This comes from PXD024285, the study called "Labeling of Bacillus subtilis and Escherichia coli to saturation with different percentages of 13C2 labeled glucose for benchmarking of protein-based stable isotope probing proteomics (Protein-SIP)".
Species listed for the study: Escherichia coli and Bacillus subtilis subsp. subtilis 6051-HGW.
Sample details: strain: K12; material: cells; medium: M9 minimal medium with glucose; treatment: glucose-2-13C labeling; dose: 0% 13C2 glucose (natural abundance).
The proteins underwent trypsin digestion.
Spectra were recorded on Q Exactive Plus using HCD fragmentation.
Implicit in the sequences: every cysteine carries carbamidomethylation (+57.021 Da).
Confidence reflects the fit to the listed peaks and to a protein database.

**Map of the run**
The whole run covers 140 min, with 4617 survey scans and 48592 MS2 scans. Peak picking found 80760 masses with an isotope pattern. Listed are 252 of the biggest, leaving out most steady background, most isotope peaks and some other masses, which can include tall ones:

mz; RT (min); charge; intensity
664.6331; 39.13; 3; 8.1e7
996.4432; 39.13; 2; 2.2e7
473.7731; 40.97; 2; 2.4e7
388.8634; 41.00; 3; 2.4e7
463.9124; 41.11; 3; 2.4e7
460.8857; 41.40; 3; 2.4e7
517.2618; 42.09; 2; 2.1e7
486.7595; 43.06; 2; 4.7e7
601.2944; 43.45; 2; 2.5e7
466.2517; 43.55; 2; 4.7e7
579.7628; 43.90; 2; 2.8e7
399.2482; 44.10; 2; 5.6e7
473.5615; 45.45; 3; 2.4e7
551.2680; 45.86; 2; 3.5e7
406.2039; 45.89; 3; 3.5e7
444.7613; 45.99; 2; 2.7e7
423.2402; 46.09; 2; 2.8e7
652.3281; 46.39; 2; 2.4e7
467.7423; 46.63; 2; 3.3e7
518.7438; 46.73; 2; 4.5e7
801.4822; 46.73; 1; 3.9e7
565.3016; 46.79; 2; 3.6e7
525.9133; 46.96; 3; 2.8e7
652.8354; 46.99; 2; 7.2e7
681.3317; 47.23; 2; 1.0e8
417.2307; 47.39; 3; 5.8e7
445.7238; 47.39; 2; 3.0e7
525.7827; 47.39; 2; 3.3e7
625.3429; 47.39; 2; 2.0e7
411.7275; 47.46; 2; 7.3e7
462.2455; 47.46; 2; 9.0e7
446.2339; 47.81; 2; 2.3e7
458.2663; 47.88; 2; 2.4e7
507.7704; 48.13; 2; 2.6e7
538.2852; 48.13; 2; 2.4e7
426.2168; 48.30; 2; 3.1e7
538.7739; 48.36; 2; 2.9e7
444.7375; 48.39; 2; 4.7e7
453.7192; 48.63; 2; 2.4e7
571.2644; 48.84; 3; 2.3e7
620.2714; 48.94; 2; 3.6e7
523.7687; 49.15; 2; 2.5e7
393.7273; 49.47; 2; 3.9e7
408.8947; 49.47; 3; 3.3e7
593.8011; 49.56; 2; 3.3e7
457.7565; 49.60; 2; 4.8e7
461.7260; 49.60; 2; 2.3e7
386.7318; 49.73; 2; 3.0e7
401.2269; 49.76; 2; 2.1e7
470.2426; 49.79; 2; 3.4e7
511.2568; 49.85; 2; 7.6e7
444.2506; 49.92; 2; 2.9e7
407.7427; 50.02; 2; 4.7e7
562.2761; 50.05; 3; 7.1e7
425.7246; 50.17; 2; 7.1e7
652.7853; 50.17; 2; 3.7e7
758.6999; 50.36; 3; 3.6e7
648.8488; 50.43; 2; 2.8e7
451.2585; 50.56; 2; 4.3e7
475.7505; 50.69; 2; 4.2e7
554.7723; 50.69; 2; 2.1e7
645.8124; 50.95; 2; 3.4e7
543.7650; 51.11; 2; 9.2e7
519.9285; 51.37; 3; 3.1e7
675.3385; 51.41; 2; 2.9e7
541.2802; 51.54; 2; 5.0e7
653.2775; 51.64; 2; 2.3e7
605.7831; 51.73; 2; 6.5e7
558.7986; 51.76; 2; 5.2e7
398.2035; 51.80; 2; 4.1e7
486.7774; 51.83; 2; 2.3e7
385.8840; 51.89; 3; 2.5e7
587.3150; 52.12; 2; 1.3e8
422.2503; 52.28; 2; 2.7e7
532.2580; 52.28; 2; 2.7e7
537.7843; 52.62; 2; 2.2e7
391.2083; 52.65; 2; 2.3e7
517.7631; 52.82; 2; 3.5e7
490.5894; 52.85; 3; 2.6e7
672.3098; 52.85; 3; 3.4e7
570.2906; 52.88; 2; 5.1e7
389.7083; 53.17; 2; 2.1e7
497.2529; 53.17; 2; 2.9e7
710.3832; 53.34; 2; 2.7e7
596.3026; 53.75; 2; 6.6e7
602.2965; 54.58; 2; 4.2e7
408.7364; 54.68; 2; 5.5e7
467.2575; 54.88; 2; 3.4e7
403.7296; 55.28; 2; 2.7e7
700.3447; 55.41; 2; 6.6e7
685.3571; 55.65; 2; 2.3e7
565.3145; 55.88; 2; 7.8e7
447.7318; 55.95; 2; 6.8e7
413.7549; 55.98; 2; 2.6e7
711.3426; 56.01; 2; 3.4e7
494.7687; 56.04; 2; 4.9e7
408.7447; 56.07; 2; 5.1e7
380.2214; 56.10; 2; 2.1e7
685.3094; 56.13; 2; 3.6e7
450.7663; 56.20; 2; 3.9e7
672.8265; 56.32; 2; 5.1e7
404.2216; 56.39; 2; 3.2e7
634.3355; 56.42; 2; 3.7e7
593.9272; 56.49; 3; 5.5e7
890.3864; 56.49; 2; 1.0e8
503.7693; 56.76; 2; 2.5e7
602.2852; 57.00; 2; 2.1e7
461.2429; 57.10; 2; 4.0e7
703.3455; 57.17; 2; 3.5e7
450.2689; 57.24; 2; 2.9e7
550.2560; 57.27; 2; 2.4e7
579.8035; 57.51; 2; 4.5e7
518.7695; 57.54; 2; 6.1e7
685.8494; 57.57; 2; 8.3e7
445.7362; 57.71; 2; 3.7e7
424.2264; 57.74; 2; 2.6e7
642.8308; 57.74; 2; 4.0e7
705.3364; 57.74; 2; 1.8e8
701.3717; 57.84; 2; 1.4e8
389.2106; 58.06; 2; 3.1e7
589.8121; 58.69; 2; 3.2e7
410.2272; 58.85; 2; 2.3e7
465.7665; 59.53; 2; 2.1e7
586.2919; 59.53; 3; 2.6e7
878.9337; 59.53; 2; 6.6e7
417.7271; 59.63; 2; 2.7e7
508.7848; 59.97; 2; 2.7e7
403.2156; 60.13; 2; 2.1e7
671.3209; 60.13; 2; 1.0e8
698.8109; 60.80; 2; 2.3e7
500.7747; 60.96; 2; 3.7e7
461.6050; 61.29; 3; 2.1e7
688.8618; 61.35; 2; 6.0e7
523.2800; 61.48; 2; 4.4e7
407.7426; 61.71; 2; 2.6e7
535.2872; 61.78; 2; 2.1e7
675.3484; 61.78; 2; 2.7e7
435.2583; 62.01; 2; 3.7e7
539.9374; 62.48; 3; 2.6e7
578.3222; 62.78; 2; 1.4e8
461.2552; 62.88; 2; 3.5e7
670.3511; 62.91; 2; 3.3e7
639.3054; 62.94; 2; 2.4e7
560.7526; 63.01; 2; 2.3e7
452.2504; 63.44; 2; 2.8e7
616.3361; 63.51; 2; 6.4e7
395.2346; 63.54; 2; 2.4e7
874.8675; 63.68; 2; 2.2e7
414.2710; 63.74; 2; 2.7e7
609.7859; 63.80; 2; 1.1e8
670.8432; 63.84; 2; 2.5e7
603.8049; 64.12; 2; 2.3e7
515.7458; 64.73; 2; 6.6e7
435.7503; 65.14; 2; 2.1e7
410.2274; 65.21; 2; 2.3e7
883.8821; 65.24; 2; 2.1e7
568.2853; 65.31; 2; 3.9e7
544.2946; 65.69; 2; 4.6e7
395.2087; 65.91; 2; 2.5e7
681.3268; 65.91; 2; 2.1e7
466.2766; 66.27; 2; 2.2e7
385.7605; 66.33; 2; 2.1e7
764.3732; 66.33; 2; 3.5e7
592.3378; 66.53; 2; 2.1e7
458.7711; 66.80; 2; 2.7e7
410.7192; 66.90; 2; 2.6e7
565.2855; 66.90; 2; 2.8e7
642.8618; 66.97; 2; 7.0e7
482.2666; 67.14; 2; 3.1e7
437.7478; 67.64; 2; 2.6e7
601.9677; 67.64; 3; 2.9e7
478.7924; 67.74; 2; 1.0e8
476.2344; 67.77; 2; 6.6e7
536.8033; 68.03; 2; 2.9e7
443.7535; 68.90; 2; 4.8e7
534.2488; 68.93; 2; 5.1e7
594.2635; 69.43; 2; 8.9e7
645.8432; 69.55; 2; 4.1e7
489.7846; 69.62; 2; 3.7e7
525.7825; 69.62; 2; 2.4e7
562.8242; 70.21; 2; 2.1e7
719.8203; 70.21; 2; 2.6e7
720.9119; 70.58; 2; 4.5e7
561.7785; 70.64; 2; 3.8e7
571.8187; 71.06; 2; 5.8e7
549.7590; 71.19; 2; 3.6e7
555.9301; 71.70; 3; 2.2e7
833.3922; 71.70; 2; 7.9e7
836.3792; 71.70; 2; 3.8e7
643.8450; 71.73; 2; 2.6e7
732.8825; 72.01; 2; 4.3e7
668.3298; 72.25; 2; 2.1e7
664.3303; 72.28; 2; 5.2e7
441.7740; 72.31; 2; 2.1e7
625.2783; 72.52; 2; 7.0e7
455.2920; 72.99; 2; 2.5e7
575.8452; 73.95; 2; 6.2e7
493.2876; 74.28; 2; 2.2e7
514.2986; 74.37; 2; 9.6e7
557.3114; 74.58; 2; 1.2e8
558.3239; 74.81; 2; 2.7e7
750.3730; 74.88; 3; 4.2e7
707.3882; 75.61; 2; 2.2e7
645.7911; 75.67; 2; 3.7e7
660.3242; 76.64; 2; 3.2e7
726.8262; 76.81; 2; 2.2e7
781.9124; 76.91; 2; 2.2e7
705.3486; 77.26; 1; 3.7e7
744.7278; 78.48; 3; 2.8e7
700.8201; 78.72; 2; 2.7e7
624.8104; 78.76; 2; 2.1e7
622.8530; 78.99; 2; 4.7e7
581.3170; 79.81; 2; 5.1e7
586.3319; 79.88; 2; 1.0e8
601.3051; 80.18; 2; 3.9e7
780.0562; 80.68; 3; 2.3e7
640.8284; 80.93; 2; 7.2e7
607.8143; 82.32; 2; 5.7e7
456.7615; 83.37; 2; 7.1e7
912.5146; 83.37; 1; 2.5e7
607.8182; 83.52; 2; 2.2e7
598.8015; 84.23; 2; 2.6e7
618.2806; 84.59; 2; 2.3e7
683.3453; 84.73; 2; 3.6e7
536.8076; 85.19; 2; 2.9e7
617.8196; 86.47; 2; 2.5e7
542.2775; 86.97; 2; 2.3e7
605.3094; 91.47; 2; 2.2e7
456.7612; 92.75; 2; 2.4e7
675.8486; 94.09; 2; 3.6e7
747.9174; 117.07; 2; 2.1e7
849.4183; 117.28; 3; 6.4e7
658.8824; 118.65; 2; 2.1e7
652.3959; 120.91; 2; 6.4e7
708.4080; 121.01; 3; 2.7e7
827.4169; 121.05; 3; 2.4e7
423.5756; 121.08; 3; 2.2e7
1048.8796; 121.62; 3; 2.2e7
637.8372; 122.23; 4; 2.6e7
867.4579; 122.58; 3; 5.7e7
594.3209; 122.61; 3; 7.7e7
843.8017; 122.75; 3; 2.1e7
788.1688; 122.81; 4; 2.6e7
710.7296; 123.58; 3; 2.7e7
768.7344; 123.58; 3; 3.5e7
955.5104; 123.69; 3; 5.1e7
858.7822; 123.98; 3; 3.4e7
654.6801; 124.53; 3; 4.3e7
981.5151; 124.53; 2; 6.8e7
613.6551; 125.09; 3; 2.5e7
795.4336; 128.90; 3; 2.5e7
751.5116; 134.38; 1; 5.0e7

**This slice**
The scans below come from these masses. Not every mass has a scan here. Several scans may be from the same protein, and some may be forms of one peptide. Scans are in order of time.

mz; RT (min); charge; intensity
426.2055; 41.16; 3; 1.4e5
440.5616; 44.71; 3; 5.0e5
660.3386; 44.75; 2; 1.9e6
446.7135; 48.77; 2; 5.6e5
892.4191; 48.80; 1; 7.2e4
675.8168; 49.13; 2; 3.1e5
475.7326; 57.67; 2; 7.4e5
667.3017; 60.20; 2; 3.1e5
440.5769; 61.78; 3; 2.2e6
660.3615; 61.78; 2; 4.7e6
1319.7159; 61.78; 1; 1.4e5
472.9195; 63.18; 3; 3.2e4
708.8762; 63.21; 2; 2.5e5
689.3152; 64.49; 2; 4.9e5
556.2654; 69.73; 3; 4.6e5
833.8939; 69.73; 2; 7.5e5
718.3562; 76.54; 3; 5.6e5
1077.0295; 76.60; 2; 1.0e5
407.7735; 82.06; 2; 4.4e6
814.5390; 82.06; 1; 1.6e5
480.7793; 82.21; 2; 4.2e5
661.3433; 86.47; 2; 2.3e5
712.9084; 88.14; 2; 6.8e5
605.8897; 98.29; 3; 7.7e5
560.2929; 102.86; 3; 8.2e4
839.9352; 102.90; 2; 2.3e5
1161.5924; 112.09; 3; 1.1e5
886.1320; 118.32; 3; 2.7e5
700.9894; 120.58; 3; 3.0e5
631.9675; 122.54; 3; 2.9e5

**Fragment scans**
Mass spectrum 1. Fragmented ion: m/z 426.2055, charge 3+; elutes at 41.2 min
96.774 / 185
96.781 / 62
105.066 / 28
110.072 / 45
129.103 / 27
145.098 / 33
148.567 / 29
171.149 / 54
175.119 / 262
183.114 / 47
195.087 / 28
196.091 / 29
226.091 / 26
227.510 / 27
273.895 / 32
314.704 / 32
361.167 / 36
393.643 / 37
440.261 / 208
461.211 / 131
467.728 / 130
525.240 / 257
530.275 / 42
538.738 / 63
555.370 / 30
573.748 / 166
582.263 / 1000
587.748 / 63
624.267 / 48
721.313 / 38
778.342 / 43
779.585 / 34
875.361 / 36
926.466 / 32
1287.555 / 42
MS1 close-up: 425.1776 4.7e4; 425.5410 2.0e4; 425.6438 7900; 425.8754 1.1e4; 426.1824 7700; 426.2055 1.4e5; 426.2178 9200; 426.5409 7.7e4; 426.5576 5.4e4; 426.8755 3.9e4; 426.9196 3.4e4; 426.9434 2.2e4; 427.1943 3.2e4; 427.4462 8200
Top hit: INDRGPYGNDR - very strong
Source protein: Endolytic peptidoglycan transglycosylase RlpA (rlpA, P10100)
Annotated peaks:
y(1)+: 175.119
y(4)+: 461.211
y(5)+: 624.267
y(6)++: 361.167
y(7)+: 778.342
y(8)++: 467.728
y(9)++: 525.240
y(10)++: 582.263
y(10)-NH3++: 573.748

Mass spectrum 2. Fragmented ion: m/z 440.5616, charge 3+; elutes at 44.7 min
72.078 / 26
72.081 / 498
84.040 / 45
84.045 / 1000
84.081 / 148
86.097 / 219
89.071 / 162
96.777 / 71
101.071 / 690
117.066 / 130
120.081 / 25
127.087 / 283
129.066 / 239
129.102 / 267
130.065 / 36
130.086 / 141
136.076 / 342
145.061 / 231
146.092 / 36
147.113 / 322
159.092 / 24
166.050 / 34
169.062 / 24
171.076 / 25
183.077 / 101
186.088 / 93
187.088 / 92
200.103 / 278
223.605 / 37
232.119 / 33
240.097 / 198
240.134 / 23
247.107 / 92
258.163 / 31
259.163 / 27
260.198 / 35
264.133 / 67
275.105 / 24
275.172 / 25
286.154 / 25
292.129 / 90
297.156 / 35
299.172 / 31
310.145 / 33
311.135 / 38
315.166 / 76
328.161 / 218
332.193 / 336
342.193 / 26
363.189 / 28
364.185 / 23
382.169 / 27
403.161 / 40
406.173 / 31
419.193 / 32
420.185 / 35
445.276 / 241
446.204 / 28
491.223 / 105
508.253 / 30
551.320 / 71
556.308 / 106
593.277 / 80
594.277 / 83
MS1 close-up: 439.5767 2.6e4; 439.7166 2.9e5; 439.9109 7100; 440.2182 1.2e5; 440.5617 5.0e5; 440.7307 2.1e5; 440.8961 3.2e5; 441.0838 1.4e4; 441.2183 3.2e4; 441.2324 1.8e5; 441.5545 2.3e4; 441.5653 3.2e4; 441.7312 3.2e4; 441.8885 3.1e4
Top hit: AQQYQQQLGQK - very strong
Source protein: Endolytic peptidoglycan transglycosylase RlpA (rlpA, P10100)
Annotated peaks:
y(1)+: 147.113
y(2)+: 275.172
y(3)+: 332.193
y(4)+: 445.276
b(2)+: 200.103
b(3)+: 328.161
b(4)+: 491.223
y(1)-H2O+: 129.102
y(1)-NH3+: 130.086
y(3)-NH3+: 315.166
y(5)-NH3+: 556.308
b(2)-NH3+: 183.077
b(3)-NH3+: 311.135
QLG internal: 299.172
QQY internal: 420.185
Q-NH3 immonium: 84.045
K-NH3 immonium: 84.081
L/I immonium: 86.097
Q immonium: 101.071
Y immonium: 136.076

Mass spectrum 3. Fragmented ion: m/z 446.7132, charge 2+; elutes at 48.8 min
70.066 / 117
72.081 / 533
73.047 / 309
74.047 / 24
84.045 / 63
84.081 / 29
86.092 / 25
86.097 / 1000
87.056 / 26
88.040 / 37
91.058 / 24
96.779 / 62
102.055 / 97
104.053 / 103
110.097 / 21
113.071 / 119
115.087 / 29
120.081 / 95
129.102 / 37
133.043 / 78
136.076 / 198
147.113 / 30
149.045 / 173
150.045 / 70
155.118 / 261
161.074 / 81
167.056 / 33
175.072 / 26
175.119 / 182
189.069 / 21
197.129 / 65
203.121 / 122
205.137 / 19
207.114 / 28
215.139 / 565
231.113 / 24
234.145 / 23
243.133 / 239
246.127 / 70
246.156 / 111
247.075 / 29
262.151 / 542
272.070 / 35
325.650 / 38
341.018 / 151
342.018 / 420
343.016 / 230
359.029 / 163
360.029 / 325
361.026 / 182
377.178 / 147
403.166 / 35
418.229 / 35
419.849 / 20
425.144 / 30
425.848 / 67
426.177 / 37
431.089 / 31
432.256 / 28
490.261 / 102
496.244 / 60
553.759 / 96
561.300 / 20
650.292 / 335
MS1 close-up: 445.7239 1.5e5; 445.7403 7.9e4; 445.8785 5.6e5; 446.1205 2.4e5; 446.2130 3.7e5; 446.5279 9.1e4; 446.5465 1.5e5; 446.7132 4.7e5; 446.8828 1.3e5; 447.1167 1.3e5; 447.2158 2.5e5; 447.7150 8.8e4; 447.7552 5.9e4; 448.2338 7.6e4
Top hit: LECLDSR - very strong
Source protein: 1,4-alpha-glucan branching enzyme GlgB (glgB, Q8X6X6)
Annotated peaks:
y(1)+: 175.119
y(2)+: 262.151
y(3)+: 377.178
y(4)+: 490.261
y(5)+: 650.292
y(5)++: 325.650
b(2)+: 243.133
b(3)+: 403.166
a(2)+: 215.139
E-H2O immonium: 84.045
L/I immonium: 86.097
D immonium: 88.040
E immonium: 102.055
C(cam) immonium: 133.043

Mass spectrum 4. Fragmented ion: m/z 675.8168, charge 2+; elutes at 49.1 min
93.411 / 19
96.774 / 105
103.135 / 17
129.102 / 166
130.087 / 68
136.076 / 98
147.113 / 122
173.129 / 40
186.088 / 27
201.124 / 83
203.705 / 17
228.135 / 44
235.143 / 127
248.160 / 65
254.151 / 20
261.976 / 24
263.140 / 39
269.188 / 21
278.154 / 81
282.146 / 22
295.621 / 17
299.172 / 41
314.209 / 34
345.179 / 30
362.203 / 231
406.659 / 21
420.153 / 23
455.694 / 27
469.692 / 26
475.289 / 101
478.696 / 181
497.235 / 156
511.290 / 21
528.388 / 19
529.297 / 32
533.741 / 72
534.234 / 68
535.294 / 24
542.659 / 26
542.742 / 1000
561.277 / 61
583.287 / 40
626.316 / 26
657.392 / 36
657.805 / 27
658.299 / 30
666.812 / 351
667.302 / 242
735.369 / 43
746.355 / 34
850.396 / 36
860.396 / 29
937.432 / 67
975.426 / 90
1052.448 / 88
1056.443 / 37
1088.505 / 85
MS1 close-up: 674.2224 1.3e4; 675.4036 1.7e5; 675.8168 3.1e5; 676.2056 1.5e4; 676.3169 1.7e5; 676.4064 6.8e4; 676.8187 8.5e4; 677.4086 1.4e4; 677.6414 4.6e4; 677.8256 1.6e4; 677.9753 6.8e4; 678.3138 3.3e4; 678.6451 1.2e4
Top hit: QGLDSDAEKEMK - very strong
Source protein: Thiol:disulfide interchange protein DsbC (dsbC, P0AEG7)
Annotated peaks:
y(1)+: 147.113
y(2)+: 278.154
y(4)+: 535.294
y(6)+: 735.369
y(7)+: 850.396
y(8)+: 937.432
y(9)+: 1052.448
b(2)+: 186.088
b(3)+: 299.172
y(1)-H2O+: 129.102
y(1)-NH3+: 130.087
b(3)-NH3+: 282.146
b(10)-NH3+: 1056.443
prec-H2O++: 666.812
prec-NH3++: 667.302

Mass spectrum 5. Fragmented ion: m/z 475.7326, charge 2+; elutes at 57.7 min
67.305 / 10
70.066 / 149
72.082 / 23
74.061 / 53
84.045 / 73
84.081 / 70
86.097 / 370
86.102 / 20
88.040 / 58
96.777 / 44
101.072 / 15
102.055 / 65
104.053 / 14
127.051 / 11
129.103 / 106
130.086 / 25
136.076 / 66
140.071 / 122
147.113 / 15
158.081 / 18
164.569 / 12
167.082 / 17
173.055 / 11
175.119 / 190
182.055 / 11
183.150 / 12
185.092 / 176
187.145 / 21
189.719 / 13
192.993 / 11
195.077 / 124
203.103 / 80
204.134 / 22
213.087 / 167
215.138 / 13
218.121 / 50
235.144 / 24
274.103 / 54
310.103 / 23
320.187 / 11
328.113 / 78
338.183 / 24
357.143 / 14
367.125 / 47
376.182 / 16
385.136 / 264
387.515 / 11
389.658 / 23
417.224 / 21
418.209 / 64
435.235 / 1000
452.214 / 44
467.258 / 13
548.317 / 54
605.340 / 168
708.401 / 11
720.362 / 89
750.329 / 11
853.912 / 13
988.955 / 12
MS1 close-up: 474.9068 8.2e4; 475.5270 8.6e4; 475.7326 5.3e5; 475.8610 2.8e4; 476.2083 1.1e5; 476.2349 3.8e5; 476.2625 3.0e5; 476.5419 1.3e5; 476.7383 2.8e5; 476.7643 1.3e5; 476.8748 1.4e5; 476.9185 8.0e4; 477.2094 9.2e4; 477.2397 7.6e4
Top hit: ETDGLPYR - very strong
Source protein: Sulfur carrier protein TusA (tusA, P0A892)
Annotated peaks:
y(1)+: 175.119
y(2)+: 338.183
y(3)+: 435.235
y(4)+: 548.317
y(5)+: 605.340
y(6)+: 720.362
y(3)-H2O+: 417.224
y(3)-NH3+: 418.209
b(2)-H2O+: 213.087
b(3)-H2O+: 328.113
b(4)-H2O+: 385.136
a(1)+: 102.055
a(2)+: 203.103
DG internal: 173.055
TDG internal: 274.103
P immonium: 70.066
T immonium: 74.061
E-H2O immonium: 84.045
L/I immonium: 86.097
D immonium: 88.040
Y immonium: 136.076

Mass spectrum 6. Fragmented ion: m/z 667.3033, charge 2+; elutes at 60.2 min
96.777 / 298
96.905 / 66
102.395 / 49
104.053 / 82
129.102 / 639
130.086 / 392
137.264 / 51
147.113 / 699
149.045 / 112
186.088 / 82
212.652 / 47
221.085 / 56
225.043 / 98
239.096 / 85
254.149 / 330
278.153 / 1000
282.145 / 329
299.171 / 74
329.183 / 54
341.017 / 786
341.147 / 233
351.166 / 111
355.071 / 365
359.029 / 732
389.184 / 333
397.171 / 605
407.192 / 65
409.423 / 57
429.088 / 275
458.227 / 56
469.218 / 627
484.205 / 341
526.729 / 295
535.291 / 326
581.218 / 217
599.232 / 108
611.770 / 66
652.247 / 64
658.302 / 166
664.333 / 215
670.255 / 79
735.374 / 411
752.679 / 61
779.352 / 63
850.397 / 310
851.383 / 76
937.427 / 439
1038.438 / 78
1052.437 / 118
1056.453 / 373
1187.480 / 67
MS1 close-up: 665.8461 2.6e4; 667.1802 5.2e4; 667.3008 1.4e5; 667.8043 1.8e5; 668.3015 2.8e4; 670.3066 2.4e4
Compared with scan 4, this peptide measures about 17.03 Da lighter. Shared peaks include scan 4's y(1)+, y(2)+, y(4)+, y(6)+, y(7)+ and y(8)+. Moved by the same mass: that scan's b(3)+ to 282.145.
Top hit: [-17.0265]-QGLDSDAEKEMK - very strong
Source protein: Thiol:disulfide interchange protein DsbC (dsbC, P0AEG7)
Annotated peaks:
y(1)+: 147.113
y(2)+: 278.153
y(3)+: 407.192
y(4)+: 535.291
y(5)+: 664.333
y(6)+: 735.374
y(7)+: 850.397
y(8)+: 937.427
y(8)++: 469.218
y(9)++: 526.729
b(3)+: 282.145
b(4)+: 397.171
b(5)+: 484.205
b(6)+: 599.232
b(10)+: 1056.453
b(11)+: 1187.480
y(1)-H2O+: 129.102
y(1)-NH3+: 130.086
y(3)-H2O+: 389.184
b(6)-H2O+: 581.218
b(7)-H2O+: 652.247
b(10)-H2O+: 1038.438
a(3)+: 254.149
prec-H2O++: 658.302
AEK internal: 329.183
AEKE internal: 458.227
M immonium: 104.053

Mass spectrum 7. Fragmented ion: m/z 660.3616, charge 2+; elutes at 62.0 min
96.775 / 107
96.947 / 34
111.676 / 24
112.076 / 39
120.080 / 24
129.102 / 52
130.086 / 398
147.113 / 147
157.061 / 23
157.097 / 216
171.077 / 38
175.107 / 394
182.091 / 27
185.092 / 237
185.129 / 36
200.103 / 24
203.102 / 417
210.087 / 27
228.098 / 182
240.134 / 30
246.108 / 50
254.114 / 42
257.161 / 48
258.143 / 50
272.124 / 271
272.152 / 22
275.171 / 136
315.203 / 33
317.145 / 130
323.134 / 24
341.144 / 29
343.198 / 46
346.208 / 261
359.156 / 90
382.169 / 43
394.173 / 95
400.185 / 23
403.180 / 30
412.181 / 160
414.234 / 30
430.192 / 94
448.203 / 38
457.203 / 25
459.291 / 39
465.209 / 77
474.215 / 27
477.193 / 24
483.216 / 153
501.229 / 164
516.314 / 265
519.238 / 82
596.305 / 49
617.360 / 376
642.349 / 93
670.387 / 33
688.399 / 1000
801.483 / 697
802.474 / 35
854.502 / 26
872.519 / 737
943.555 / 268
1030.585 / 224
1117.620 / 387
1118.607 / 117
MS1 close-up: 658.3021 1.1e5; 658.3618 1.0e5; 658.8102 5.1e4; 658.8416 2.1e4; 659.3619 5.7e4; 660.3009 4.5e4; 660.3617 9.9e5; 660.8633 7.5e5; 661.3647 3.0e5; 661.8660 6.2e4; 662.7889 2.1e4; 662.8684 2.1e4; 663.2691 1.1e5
Top hit: TTSSAAIATGLAQK - very strong
Source protein: Septum site-determining protein MinD (minD, P0AEZ5)
Annotated peaks:
y(1)+: 147.113
y(2)+: 275.171
y(3)+: 346.208
y(4)+: 459.291
y(5)+: 516.314
y(6)+: 617.360
y(7)+: 688.399
y(8)+: 801.483
y(9)+: 872.519
y(10)+: 943.555
y(11)+: 1030.585
y(12)+: 1117.620
b(2)+: 203.102
b(5)+: 448.203
b(6)+: 519.238
y(1)-H2O+: 129.102
y(1)-NH3+: 130.086
y(2)-H2O+: 257.161
y(2)-NH3+: 258.143
y(7)-H2O+: 670.387
y(9)-H2O+: 854.502
b(2)-H2O+: 185.092
b(3)-H2O+: 272.124
b(4)-H2O+: 359.156
b(5)-H2O+: 430.192
b(6)-H2O+: 501.229
a(2)+: 175.107
AI internal: 185.129
AQ internal: 200.103
SSA-H2O internal: 228.098
SSA internal: 246.108
SSAA internal: 317.145
SAAI internal: 343.198

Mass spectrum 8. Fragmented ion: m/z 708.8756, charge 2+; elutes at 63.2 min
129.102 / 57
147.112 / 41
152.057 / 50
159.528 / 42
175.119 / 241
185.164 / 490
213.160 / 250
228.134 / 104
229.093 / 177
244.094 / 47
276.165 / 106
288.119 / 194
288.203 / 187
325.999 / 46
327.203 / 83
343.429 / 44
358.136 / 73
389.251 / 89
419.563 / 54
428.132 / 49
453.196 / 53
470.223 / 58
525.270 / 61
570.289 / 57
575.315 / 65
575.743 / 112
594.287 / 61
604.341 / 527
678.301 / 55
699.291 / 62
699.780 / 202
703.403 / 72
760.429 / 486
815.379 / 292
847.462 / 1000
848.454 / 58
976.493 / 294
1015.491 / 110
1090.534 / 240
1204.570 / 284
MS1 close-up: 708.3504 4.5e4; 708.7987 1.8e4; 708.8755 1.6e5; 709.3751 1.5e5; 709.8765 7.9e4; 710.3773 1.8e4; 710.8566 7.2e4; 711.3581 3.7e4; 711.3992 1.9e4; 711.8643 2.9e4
Top hit: VLNNESGVSQLTR - very strong
Source protein: HTH-type transcriptional regulator TreR (treR, P36673)
Annotated peaks:
y(1)+: 175.119
y(2)+: 276.165
y(3)+: 389.251
y(5)+: 604.341
y(6)+: 703.403
y(7)+: 760.429
y(8)+: 847.462
y(9)+: 976.493
y(10)+: 1090.534
y(11)+: 1204.570
b(2)+: 213.160
b(3)+: 327.203
b(5)+: 570.289
y(11)-NH3++: 594.287
a(2)+: 185.164
LN internal: 228.134
NN internal: 229.093
NE internal: 244.094
NNE internal: 358.136

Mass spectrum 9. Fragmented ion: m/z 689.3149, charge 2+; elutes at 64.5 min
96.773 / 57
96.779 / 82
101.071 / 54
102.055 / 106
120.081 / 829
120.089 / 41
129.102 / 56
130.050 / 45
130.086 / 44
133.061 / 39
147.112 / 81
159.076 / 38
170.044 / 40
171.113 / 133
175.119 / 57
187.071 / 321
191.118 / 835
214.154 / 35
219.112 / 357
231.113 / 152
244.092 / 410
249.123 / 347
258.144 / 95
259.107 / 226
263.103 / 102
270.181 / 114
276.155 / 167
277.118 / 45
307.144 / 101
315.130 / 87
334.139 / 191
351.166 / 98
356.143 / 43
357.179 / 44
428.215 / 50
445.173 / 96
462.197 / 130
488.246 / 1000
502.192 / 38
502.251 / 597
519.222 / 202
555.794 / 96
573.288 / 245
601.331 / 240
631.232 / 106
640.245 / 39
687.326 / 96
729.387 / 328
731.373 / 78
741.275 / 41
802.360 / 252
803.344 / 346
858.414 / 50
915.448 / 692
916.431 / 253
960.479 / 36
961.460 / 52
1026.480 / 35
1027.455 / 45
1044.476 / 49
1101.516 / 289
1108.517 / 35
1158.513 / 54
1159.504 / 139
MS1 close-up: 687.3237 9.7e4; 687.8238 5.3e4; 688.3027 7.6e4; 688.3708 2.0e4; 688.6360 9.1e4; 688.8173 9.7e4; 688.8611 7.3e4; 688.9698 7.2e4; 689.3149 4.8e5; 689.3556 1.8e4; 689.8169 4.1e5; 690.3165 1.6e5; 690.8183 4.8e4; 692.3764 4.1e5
Top hit: EFGEGEQLPSER - strong
Source protein: HTH-type transcriptional repressor NanR (nanR, Q8X4W4)
Annotated peaks:
y(1)+: 175.119
y(4)+: 488.246
y(5)+: 601.331
y(6)+: 729.387
y(8)+: 915.448
y(10)+: 1101.516
b(2)+: 277.118
b(3)+: 334.139
y(9)-H2O+: 1026.480
b(2)-H2O+: 259.107
b(4)-H2O+: 445.173
b(5)-H2O+: 502.192
b(6)-H2O+: 631.232
a(1)+: 102.055
a(2)+: 249.123
GE-CO internal: 159.076
GE internal: 187.071
GEG internal: 244.092
GEQ internal: 315.130
GEQL internal: 428.215
Q immonium: 101.071
F immonium: 120.081

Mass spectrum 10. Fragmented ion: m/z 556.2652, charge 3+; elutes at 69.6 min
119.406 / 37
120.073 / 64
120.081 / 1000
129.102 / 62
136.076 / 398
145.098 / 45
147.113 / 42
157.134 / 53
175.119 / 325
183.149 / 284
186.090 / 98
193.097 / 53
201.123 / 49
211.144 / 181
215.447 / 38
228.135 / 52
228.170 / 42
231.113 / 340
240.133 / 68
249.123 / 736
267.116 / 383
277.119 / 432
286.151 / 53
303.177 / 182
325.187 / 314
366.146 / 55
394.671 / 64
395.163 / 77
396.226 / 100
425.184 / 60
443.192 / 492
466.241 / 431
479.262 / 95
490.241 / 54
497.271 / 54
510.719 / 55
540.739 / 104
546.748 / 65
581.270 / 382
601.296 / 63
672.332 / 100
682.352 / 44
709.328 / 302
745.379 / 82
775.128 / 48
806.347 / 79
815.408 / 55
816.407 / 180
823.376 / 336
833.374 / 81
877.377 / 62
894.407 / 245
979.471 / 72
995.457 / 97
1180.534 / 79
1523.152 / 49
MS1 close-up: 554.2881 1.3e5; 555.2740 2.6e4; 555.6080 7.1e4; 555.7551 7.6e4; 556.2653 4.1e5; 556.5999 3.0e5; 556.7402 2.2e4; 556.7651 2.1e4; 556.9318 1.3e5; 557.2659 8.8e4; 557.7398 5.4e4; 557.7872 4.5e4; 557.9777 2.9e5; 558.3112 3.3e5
Top hit: FEPLNATANQDYQR - very strong
Source protein: Endolytic peptidoglycan transglycosylase RlpA (rlpA, P10100)
Annotated peaks:
y(1)+: 175.119
y(2)+: 303.177
y(3)+: 466.241
y(4)+: 581.270
y(5)+: 709.328
y(6)+: 823.376
y(7)+: 894.407
y(8)+: 995.457
y(10)+: 1180.534
b(2)+: 277.119
b(5)+: 601.296
b(6)+: 672.332
y(2)-NH3+: 286.151
y(6)-NH3+: 806.347
y(7)-NH3+: 877.377
a(2)+: 249.123
PL-CO internal: 183.149
NA internal: 186.090
PL internal: 211.144
LN internal: 228.135
PLN internal: 325.187
PLNA internal: 396.226
PLNAT internal: 497.271
F immonium: 120.081
Y immonium: 136.076

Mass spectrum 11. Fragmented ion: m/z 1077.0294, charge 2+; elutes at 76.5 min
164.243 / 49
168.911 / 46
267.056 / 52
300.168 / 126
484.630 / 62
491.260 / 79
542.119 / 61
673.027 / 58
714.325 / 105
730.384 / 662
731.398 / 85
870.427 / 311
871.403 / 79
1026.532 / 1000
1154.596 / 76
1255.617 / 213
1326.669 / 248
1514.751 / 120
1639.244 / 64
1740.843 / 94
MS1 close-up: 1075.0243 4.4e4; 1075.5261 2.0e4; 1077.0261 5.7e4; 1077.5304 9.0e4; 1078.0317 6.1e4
Top hit: LWNPQGMATQPAQPAAGTSAR - strong
Source protein: Protein TrbB (trbB, P18035)
Annotated peaks:
y(5)+: 491.260
y(8)+: 730.384
y(11)+: 1026.532
y(12)+: 1154.596
y(13)+: 1255.617
y(14)+: 1326.669
y(16)+: 1514.751
y(18)++: 870.427
b(2)+: 300.168

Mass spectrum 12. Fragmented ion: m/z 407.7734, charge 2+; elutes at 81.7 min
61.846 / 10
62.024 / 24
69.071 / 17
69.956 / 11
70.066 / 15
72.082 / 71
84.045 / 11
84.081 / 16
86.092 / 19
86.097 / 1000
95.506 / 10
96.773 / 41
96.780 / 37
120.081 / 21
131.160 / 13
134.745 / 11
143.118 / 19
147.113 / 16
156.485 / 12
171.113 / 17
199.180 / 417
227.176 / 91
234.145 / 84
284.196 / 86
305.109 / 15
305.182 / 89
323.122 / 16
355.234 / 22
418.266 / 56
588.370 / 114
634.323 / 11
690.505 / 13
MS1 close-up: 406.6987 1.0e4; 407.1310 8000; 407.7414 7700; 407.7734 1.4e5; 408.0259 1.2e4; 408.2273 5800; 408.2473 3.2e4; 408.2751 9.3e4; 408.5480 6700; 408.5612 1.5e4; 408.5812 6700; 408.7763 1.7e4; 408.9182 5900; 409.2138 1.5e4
Top hit: ILGILASK - very strong
Source protein: Septum site-determining protein MinD (minD, P0AEZ5)
Annotated peaks:
y(1)+: 147.113
y(2)+: 234.145
y(3)+: 305.182
y(4)+: 418.266
y(6)+: 588.370
b(2)+: 227.176
b(3)+: 284.196
a(2)+: 199.180
LG-CO internal: 143.118
LG internal: 171.113
GILA internal: 355.234
K-NH3 immonium: 84.081
L/I immonium: 86.097

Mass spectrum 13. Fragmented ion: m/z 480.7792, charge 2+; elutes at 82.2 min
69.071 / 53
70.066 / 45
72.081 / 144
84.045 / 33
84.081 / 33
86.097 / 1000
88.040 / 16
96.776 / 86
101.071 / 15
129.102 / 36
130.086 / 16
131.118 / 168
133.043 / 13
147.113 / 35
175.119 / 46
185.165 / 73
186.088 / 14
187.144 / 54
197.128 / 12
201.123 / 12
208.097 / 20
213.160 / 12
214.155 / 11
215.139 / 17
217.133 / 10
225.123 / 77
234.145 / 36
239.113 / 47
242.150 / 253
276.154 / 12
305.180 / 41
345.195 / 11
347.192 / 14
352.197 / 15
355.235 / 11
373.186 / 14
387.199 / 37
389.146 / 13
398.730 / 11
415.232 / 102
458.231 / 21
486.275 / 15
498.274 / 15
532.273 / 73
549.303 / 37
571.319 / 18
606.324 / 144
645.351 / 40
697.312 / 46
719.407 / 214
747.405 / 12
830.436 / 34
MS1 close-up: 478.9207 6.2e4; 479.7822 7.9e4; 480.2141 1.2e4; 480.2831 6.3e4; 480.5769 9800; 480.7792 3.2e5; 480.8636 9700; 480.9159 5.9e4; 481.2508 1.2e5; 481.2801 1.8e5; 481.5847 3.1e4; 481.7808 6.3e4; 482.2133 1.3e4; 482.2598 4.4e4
Top hit: IQLGPFASK - very strong
Source protein: Endolytic peptidoglycan transglycosylase RlpA (rlpA, P10100)
Annotated peaks:
y(1)+: 147.113
y(2)+: 234.145
y(3)+: 305.180
y(5)+: 549.303
y(6)+: 606.324
y(7)+: 719.407
b(2)+: 242.150
b(3)+: 355.235
y(1)-H2O+: 129.102
y(1)-NH3+: 130.086
y(5)-NH3+: 532.273
y(8)-NH3+: 830.436
y(8)-H2O++: 415.232
b(2)-NH3+: 225.123
a(2)+: 214.155
GPFA internal: 373.186
P immonium: 70.066
Q-NH3 immonium: 84.045
K-NH3 immonium: 84.081
L/I immonium: 86.097
Q immonium: 101.071

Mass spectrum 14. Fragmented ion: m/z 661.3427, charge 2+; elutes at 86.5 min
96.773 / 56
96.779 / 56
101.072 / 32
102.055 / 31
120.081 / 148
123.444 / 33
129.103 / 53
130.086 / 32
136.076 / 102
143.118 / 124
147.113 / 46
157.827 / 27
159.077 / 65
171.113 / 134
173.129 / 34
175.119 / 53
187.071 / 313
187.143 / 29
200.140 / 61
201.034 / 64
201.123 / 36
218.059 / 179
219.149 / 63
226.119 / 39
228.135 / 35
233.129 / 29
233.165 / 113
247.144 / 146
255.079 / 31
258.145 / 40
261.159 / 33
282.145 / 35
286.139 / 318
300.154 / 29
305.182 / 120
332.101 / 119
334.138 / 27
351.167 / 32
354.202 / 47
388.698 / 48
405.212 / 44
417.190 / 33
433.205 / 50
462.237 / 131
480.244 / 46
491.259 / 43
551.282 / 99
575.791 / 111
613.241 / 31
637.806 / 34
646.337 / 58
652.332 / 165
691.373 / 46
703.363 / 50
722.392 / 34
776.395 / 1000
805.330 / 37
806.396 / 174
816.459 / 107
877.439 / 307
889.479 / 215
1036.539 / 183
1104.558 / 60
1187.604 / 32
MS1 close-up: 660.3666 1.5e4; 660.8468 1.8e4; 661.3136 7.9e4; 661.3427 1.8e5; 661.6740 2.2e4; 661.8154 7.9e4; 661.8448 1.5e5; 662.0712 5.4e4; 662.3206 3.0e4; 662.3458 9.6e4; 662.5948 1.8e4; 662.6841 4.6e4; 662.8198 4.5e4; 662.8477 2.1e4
Top hit: GEVFLPQAGFEK - very strong
Source protein: DNA ligase (ligA, Q8XBL5)
Annotated peaks:
y(1)+: 147.113
y(4)+: 480.244
y(5)+: 551.282
y(7)+: 776.395
y(7)++: 388.698
y(8)+: 889.479
y(9)+: 1036.539
b(2)+: 187.071
b(3)+: 286.139
b(4)+: 433.205
y(1)-H2O+: 129.103
y(1)-NH3+: 130.086
y(3)-H2O+: 405.212
y(4)-H2O+: 462.237
a(2)+: 159.077
a(3)+: 258.145
prec-H2O++: 652.332
VF-CO internal: 219.149
PQ internal: 226.119
FL-CO internal: 233.165
VF internal: 247.144
FL internal: 261.159
GFE internal: 334.138
Q immonium: 101.072
E immonium: 102.055
F immonium: 120.081

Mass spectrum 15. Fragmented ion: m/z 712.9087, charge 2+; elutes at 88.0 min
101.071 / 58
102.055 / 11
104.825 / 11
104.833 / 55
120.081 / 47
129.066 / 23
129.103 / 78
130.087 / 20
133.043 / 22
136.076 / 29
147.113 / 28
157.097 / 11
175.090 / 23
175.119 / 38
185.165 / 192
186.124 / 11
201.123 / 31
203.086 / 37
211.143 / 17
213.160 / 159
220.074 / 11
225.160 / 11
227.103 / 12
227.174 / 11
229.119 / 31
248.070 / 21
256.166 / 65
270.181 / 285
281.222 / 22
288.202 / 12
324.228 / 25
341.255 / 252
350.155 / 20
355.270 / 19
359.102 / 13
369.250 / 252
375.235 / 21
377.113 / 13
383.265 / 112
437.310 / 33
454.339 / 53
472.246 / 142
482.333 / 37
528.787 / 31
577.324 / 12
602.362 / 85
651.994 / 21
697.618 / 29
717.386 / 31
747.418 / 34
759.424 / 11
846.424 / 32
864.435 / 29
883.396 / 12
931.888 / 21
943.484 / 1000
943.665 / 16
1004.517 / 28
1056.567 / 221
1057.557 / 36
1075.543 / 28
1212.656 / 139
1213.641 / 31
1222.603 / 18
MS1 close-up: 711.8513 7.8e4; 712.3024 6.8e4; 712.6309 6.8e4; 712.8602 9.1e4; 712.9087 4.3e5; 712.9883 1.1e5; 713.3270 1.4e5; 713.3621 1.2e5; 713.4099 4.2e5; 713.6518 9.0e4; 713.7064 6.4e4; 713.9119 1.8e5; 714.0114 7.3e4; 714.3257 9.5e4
Top hit: LVGVIPEDQSVLR - very strong
Source protein: Septum site-determining protein MinD (minD, P0AEZ5)
Annotated peaks:
y(1)+: 175.119
y(2)+: 288.202
y(5)+: 602.362
y(6)+: 717.386
y(7)+: 846.424
y(8)+: 943.484
y(8)++: 472.246
y(9)+: 1056.567
y(9)++: 528.787
y(11)+: 1212.656
b(2)+: 213.160
b(3)+: 270.181
b(4)+: 369.250
b(5)+: 482.333
a(2)+: 185.165
a(4)+: 341.255
a(5)+: 454.339
VG-CO internal: 129.103
VG internal: 157.097
IP internal: 211.143
PE internal: 227.103
VGV internal: 256.166
Q immonium: 101.071
E immonium: 102.055

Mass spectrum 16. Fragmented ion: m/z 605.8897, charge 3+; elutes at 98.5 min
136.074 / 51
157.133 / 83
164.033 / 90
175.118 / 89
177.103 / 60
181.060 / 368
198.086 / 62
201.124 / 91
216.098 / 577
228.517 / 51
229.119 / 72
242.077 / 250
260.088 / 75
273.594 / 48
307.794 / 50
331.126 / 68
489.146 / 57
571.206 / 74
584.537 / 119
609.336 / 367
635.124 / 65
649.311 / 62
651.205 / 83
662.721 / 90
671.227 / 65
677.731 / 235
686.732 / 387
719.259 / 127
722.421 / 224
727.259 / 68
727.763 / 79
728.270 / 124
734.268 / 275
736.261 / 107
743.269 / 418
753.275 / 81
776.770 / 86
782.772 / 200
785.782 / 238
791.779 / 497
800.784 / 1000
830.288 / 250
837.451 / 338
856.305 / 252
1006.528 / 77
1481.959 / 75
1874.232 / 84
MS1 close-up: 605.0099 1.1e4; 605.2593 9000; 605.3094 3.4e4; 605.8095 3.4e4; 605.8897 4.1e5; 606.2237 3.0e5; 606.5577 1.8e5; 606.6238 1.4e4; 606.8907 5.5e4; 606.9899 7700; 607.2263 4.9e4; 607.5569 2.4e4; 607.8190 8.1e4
Top hit: unidentified

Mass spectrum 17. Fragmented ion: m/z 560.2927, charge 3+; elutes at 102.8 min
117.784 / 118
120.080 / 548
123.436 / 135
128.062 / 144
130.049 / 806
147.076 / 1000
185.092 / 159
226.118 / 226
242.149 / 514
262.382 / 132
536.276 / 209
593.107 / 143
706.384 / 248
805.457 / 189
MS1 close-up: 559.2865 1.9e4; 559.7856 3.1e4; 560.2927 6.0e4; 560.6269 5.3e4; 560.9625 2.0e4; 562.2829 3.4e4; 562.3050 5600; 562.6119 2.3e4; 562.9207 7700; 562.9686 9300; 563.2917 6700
Top hit: LQTEAQLQSFITTAQ - weak
Source protein: Endolytic peptidoglycan transglycosylase RlpA (rlpA, P10100), if the peptide is right
Annotated peaks:
y(1)+: 147.076
b(2)+: 242.149
y(1)-NH3+: 130.049
F immonium: 120.080

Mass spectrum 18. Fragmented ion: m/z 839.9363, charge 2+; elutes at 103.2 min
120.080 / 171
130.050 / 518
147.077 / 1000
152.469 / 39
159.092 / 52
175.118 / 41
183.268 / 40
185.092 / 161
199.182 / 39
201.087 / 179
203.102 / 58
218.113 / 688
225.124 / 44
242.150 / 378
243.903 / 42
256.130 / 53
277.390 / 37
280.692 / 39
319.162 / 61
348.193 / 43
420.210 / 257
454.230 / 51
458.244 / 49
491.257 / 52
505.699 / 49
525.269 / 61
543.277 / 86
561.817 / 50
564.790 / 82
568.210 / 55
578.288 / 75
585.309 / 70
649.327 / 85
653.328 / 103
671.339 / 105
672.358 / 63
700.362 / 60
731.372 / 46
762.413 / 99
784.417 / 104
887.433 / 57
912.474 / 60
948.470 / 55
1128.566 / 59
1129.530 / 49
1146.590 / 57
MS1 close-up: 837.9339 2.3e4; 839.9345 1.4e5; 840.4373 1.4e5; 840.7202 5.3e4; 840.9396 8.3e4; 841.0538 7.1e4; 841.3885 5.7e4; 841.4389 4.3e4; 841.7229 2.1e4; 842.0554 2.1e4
Top hit: LQTEAQLQSFITTAQ - very strong
Source protein: Endolytic peptidoglycan transglycosylase RlpA (rlpA, P10100)
Annotated peaks:
y(1)+: 147.077
y(2)+: 218.113
y(3)+: 319.162
y(4)+: 420.210
b(2)+: 242.150
b(5)+: 543.277
b(6)+: 671.339
b(7)+: 784.417
b(8)+: 912.474
b(10)+: 1146.590
y(1)-NH3+: 130.050
y(2)-NH3+: 201.087
b(2)-NH3+: 225.124
b(4)-H2O+: 454.230
b(5)-H2O+: 525.269
b(6)-H2O+: 653.328
b(10)-H2O+: 1128.566
TT-H2O internal: 185.092
TT internal: 203.102
SFI internal: 348.193
F immonium: 120.080
Probably mixed in: GAYEM[+15.9949]AYSQQENALWLATSQSR (3+, m/z 840.72): y(1)+ 175.118, b(5)+ 568.210, y(5)+ 578.288, y(6)+ 649.327, y(7)+ 762.413

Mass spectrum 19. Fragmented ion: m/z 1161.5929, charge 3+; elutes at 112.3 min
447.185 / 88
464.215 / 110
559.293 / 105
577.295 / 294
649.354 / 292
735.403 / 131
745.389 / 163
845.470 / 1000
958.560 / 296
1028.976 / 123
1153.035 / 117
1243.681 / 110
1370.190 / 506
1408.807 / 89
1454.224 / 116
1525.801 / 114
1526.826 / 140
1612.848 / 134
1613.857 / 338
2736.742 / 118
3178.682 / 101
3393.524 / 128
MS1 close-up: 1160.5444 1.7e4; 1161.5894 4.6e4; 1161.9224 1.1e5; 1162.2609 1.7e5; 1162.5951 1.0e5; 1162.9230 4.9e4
Top hit: QTYALPAPPDLSGGAGTSSVSGPQGDILPVSNSTLK - strong
Source protein: Endolytic peptidoglycan transglycosylase RlpA (rlpA, P10100)
Annotated peaks:
y(6)+: 649.354
y(8)+: 845.470
y(9)+: 958.560
y(12)+: 1243.681
y(15)+: 1525.801
y(16)+: 1612.848
b(4)+: 464.215
b(5)+: 577.295
b(7)+: 745.389
b(4)-NH3+: 447.185
b(5)-H2O+: 559.293

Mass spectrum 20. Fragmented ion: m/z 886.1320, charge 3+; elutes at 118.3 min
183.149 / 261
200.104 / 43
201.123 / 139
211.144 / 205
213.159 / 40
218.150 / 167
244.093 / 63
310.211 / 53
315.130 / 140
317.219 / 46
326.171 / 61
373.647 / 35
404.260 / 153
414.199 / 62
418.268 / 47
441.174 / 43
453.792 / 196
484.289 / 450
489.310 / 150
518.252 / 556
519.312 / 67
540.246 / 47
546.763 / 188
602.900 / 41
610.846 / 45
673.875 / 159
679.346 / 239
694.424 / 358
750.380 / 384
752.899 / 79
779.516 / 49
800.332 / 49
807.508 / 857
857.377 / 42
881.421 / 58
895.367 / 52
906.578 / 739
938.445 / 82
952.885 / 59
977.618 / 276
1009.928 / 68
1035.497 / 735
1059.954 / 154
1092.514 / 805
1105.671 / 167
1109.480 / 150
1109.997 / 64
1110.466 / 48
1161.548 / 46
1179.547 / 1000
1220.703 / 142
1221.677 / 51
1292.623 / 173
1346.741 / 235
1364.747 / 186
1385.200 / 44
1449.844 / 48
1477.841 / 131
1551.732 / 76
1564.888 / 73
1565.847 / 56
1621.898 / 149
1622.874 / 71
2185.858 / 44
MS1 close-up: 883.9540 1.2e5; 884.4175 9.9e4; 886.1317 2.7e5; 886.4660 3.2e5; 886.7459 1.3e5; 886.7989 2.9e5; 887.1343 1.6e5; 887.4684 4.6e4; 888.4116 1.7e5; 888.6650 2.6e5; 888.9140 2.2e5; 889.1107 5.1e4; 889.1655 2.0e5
Top hit: VRIDPIIVAQDGSLSGPGMACTTVAK - very strong
Source protein: Endolytic peptidoglycan transglycosylase RlpA (rlpA, P10100)
Annotated peaks:
y(2)+: 218.150
y(3)+: 317.219
y(4)+: 418.268
y(5)+: 519.312
y(6)+: 679.346
y(7)+: 750.380
y(8)+: 881.421
y(9)+: 938.445
y(10)+: 1035.497
y(10)++: 518.252
y(11)+: 1092.514
y(11)++: 546.763
y(12)+: 1179.547
y(13)+: 1292.623
y(16)+: 1551.732
b(4)+: 484.289
b(6)+: 694.424
b(7)+: 807.508
b(7)++: 404.260
b(8)+: 906.578
b(8)++: 453.792
b(9)+: 977.618
b(9)++: 489.310
b(10)+: 1105.671
b(11)+: 1220.703
b(11)++: 610.846
b(13)+: 1364.747
b(14)+: 1477.841
b(15)+: 1564.888
b(16)+: 1621.898
y(2)-NH3+: 201.123
y(12)-H2O+: 1161.548
b(13)-H2O+: 1346.741
b(13)-H2O++: 673.875
a(7)+: 779.516
a(14)+: 1449.844
PI-CO internal: 183.149
AQ internal: 200.104
PI internal: 211.144
IV internal: 213.159
QD internal: 244.093
AQD internal: 315.130
IDP internal: 326.171
VAQD internal: 414.199

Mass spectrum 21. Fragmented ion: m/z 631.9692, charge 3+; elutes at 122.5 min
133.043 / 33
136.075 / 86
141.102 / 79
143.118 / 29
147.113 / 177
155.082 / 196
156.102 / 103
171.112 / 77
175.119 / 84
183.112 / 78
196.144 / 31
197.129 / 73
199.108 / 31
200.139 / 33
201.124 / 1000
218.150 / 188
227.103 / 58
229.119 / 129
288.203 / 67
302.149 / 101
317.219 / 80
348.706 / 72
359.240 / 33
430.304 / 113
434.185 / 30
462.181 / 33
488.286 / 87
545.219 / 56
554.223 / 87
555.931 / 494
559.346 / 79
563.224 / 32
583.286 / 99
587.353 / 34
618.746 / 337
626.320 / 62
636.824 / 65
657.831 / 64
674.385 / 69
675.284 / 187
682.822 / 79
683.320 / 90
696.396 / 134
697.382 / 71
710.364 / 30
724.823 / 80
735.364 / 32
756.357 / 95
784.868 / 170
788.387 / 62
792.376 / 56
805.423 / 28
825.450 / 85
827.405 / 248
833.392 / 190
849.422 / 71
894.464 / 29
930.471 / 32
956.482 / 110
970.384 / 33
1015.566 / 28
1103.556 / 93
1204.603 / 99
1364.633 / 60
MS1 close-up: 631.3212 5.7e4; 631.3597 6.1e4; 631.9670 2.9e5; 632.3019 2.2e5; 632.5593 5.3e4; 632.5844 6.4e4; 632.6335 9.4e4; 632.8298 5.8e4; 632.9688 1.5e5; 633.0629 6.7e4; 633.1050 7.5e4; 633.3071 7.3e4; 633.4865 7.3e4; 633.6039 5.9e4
Top hit: DIPGFCTFMEHELVAK - very strong
Source protein: Sulfur carrier protein TusA (tusA, P0A892)
Annotated peaks:
y(1)+: 147.113
y(2)+: 218.150
y(3)+: 317.219
y(4)+: 430.304
y(5)+: 559.346
y(6)++: 348.706
y(7)+: 825.450
y(8)+: 956.482
y(9)+: 1103.556
y(10)+: 1204.603
y(11)+: 1364.633
y(11)++: 682.822
y(12)++: 756.357
y(13)++: 784.868
y(14)++: 833.392
y(14)+++: 555.931
b(2)+: 229.119
y(2)-H2O+: 200.139
a(2)+: 201.124
VA-CO internal: 143.118
PG internal: 155.082
VA internal: 171.112
PGF internal: 302.149
PGFC internal: 462.181
FMEH internal: 545.219
C(cam) immonium: 133.043
y(11)++ 13C: 683.320

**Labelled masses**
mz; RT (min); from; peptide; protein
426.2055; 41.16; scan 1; INDRGPYGNDR; rlpA
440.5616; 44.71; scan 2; AQQYQQQLGQK; rlpA
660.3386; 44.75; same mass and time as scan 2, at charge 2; AQQYQQQLGQK; rlpA
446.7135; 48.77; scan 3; LECLDSR; glgB
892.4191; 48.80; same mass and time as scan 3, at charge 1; LECLDSR; glgB
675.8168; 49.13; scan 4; QGLDSDAEKEMK; dsbC
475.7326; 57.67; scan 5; ETDGLPYR; tusA
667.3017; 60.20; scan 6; [-17.0265]-QGLDSDAEKEMK; dsbC
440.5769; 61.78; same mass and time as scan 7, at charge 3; TTSSAAIATGLAQK; minD
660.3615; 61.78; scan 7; TTSSAAIATGLAQK; minD
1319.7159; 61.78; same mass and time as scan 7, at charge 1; TTSSAAIATGLAQK; minD
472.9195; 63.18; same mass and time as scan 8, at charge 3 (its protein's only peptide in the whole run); VLNNESGVSQLTR; treR (rests on one peptide)
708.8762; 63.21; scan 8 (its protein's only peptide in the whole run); VLNNESGVSQLTR; treR (rests on one peptide)
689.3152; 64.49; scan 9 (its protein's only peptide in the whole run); EFGEGEQLPSER; nanR (rests on one peptide)
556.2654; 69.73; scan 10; FEPLNATANQDYQR; rlpA
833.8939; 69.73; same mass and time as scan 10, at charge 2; FEPLNATANQDYQR; rlpA
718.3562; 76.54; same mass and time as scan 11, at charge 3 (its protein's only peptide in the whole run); LWNPQGMATQPAQPAAGTSAR; trbB (rests on one peptide)
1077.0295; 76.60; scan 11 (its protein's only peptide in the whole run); LWNPQGMATQPAQPAAGTSAR; trbB (rests on one peptide)
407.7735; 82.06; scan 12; ILGILASK; minD
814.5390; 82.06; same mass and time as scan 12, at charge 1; ILGILASK; minD
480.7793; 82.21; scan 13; IQLGPFASK; rlpA
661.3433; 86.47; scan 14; GEVFLPQAGFEK; ligA
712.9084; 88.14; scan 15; LVGVIPEDQSVLR; minD
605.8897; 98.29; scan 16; not assigned; -
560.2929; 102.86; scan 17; LQTEAQLQSFITTAQ (uncertain); rlpA, if the peptide is right
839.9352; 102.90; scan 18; LQTEAQLQSFITTAQ; rlpA
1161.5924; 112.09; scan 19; QTYALPAPPDLSGGAGTSSVSGPQGDILPVSNSTLK; rlpA
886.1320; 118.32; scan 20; VRIDPIIVAQDGSLSGPGMACTTVAK; rlpA
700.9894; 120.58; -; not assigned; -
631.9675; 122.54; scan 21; DIPGFCTFMEHELVAK; tusA

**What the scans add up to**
- Scans 1, 2, 10, 13, 18, 19 and 20: 7 peptides of Endolytic peptidoglycan transglycosylase RlpA (rlpA, P10100). These scans cover residues 50-63, 134-144, 164-225, 304-314, 330-338 and 348-362 of its 362 residues. Scan 17 may belong here too.
- Scans 5 and 21: 2 peptides of Sulfur carrier protein TusA (tusA, P0A892). These scans cover residues 51-74 of its 81 residues.
- Scans 7, 12 and 15: 3 peptides of Septum site-determining protein MinD (minD, P0AEZ5). These scans cover residues 17-30, 156-163 and 207-219 of its 270 residues.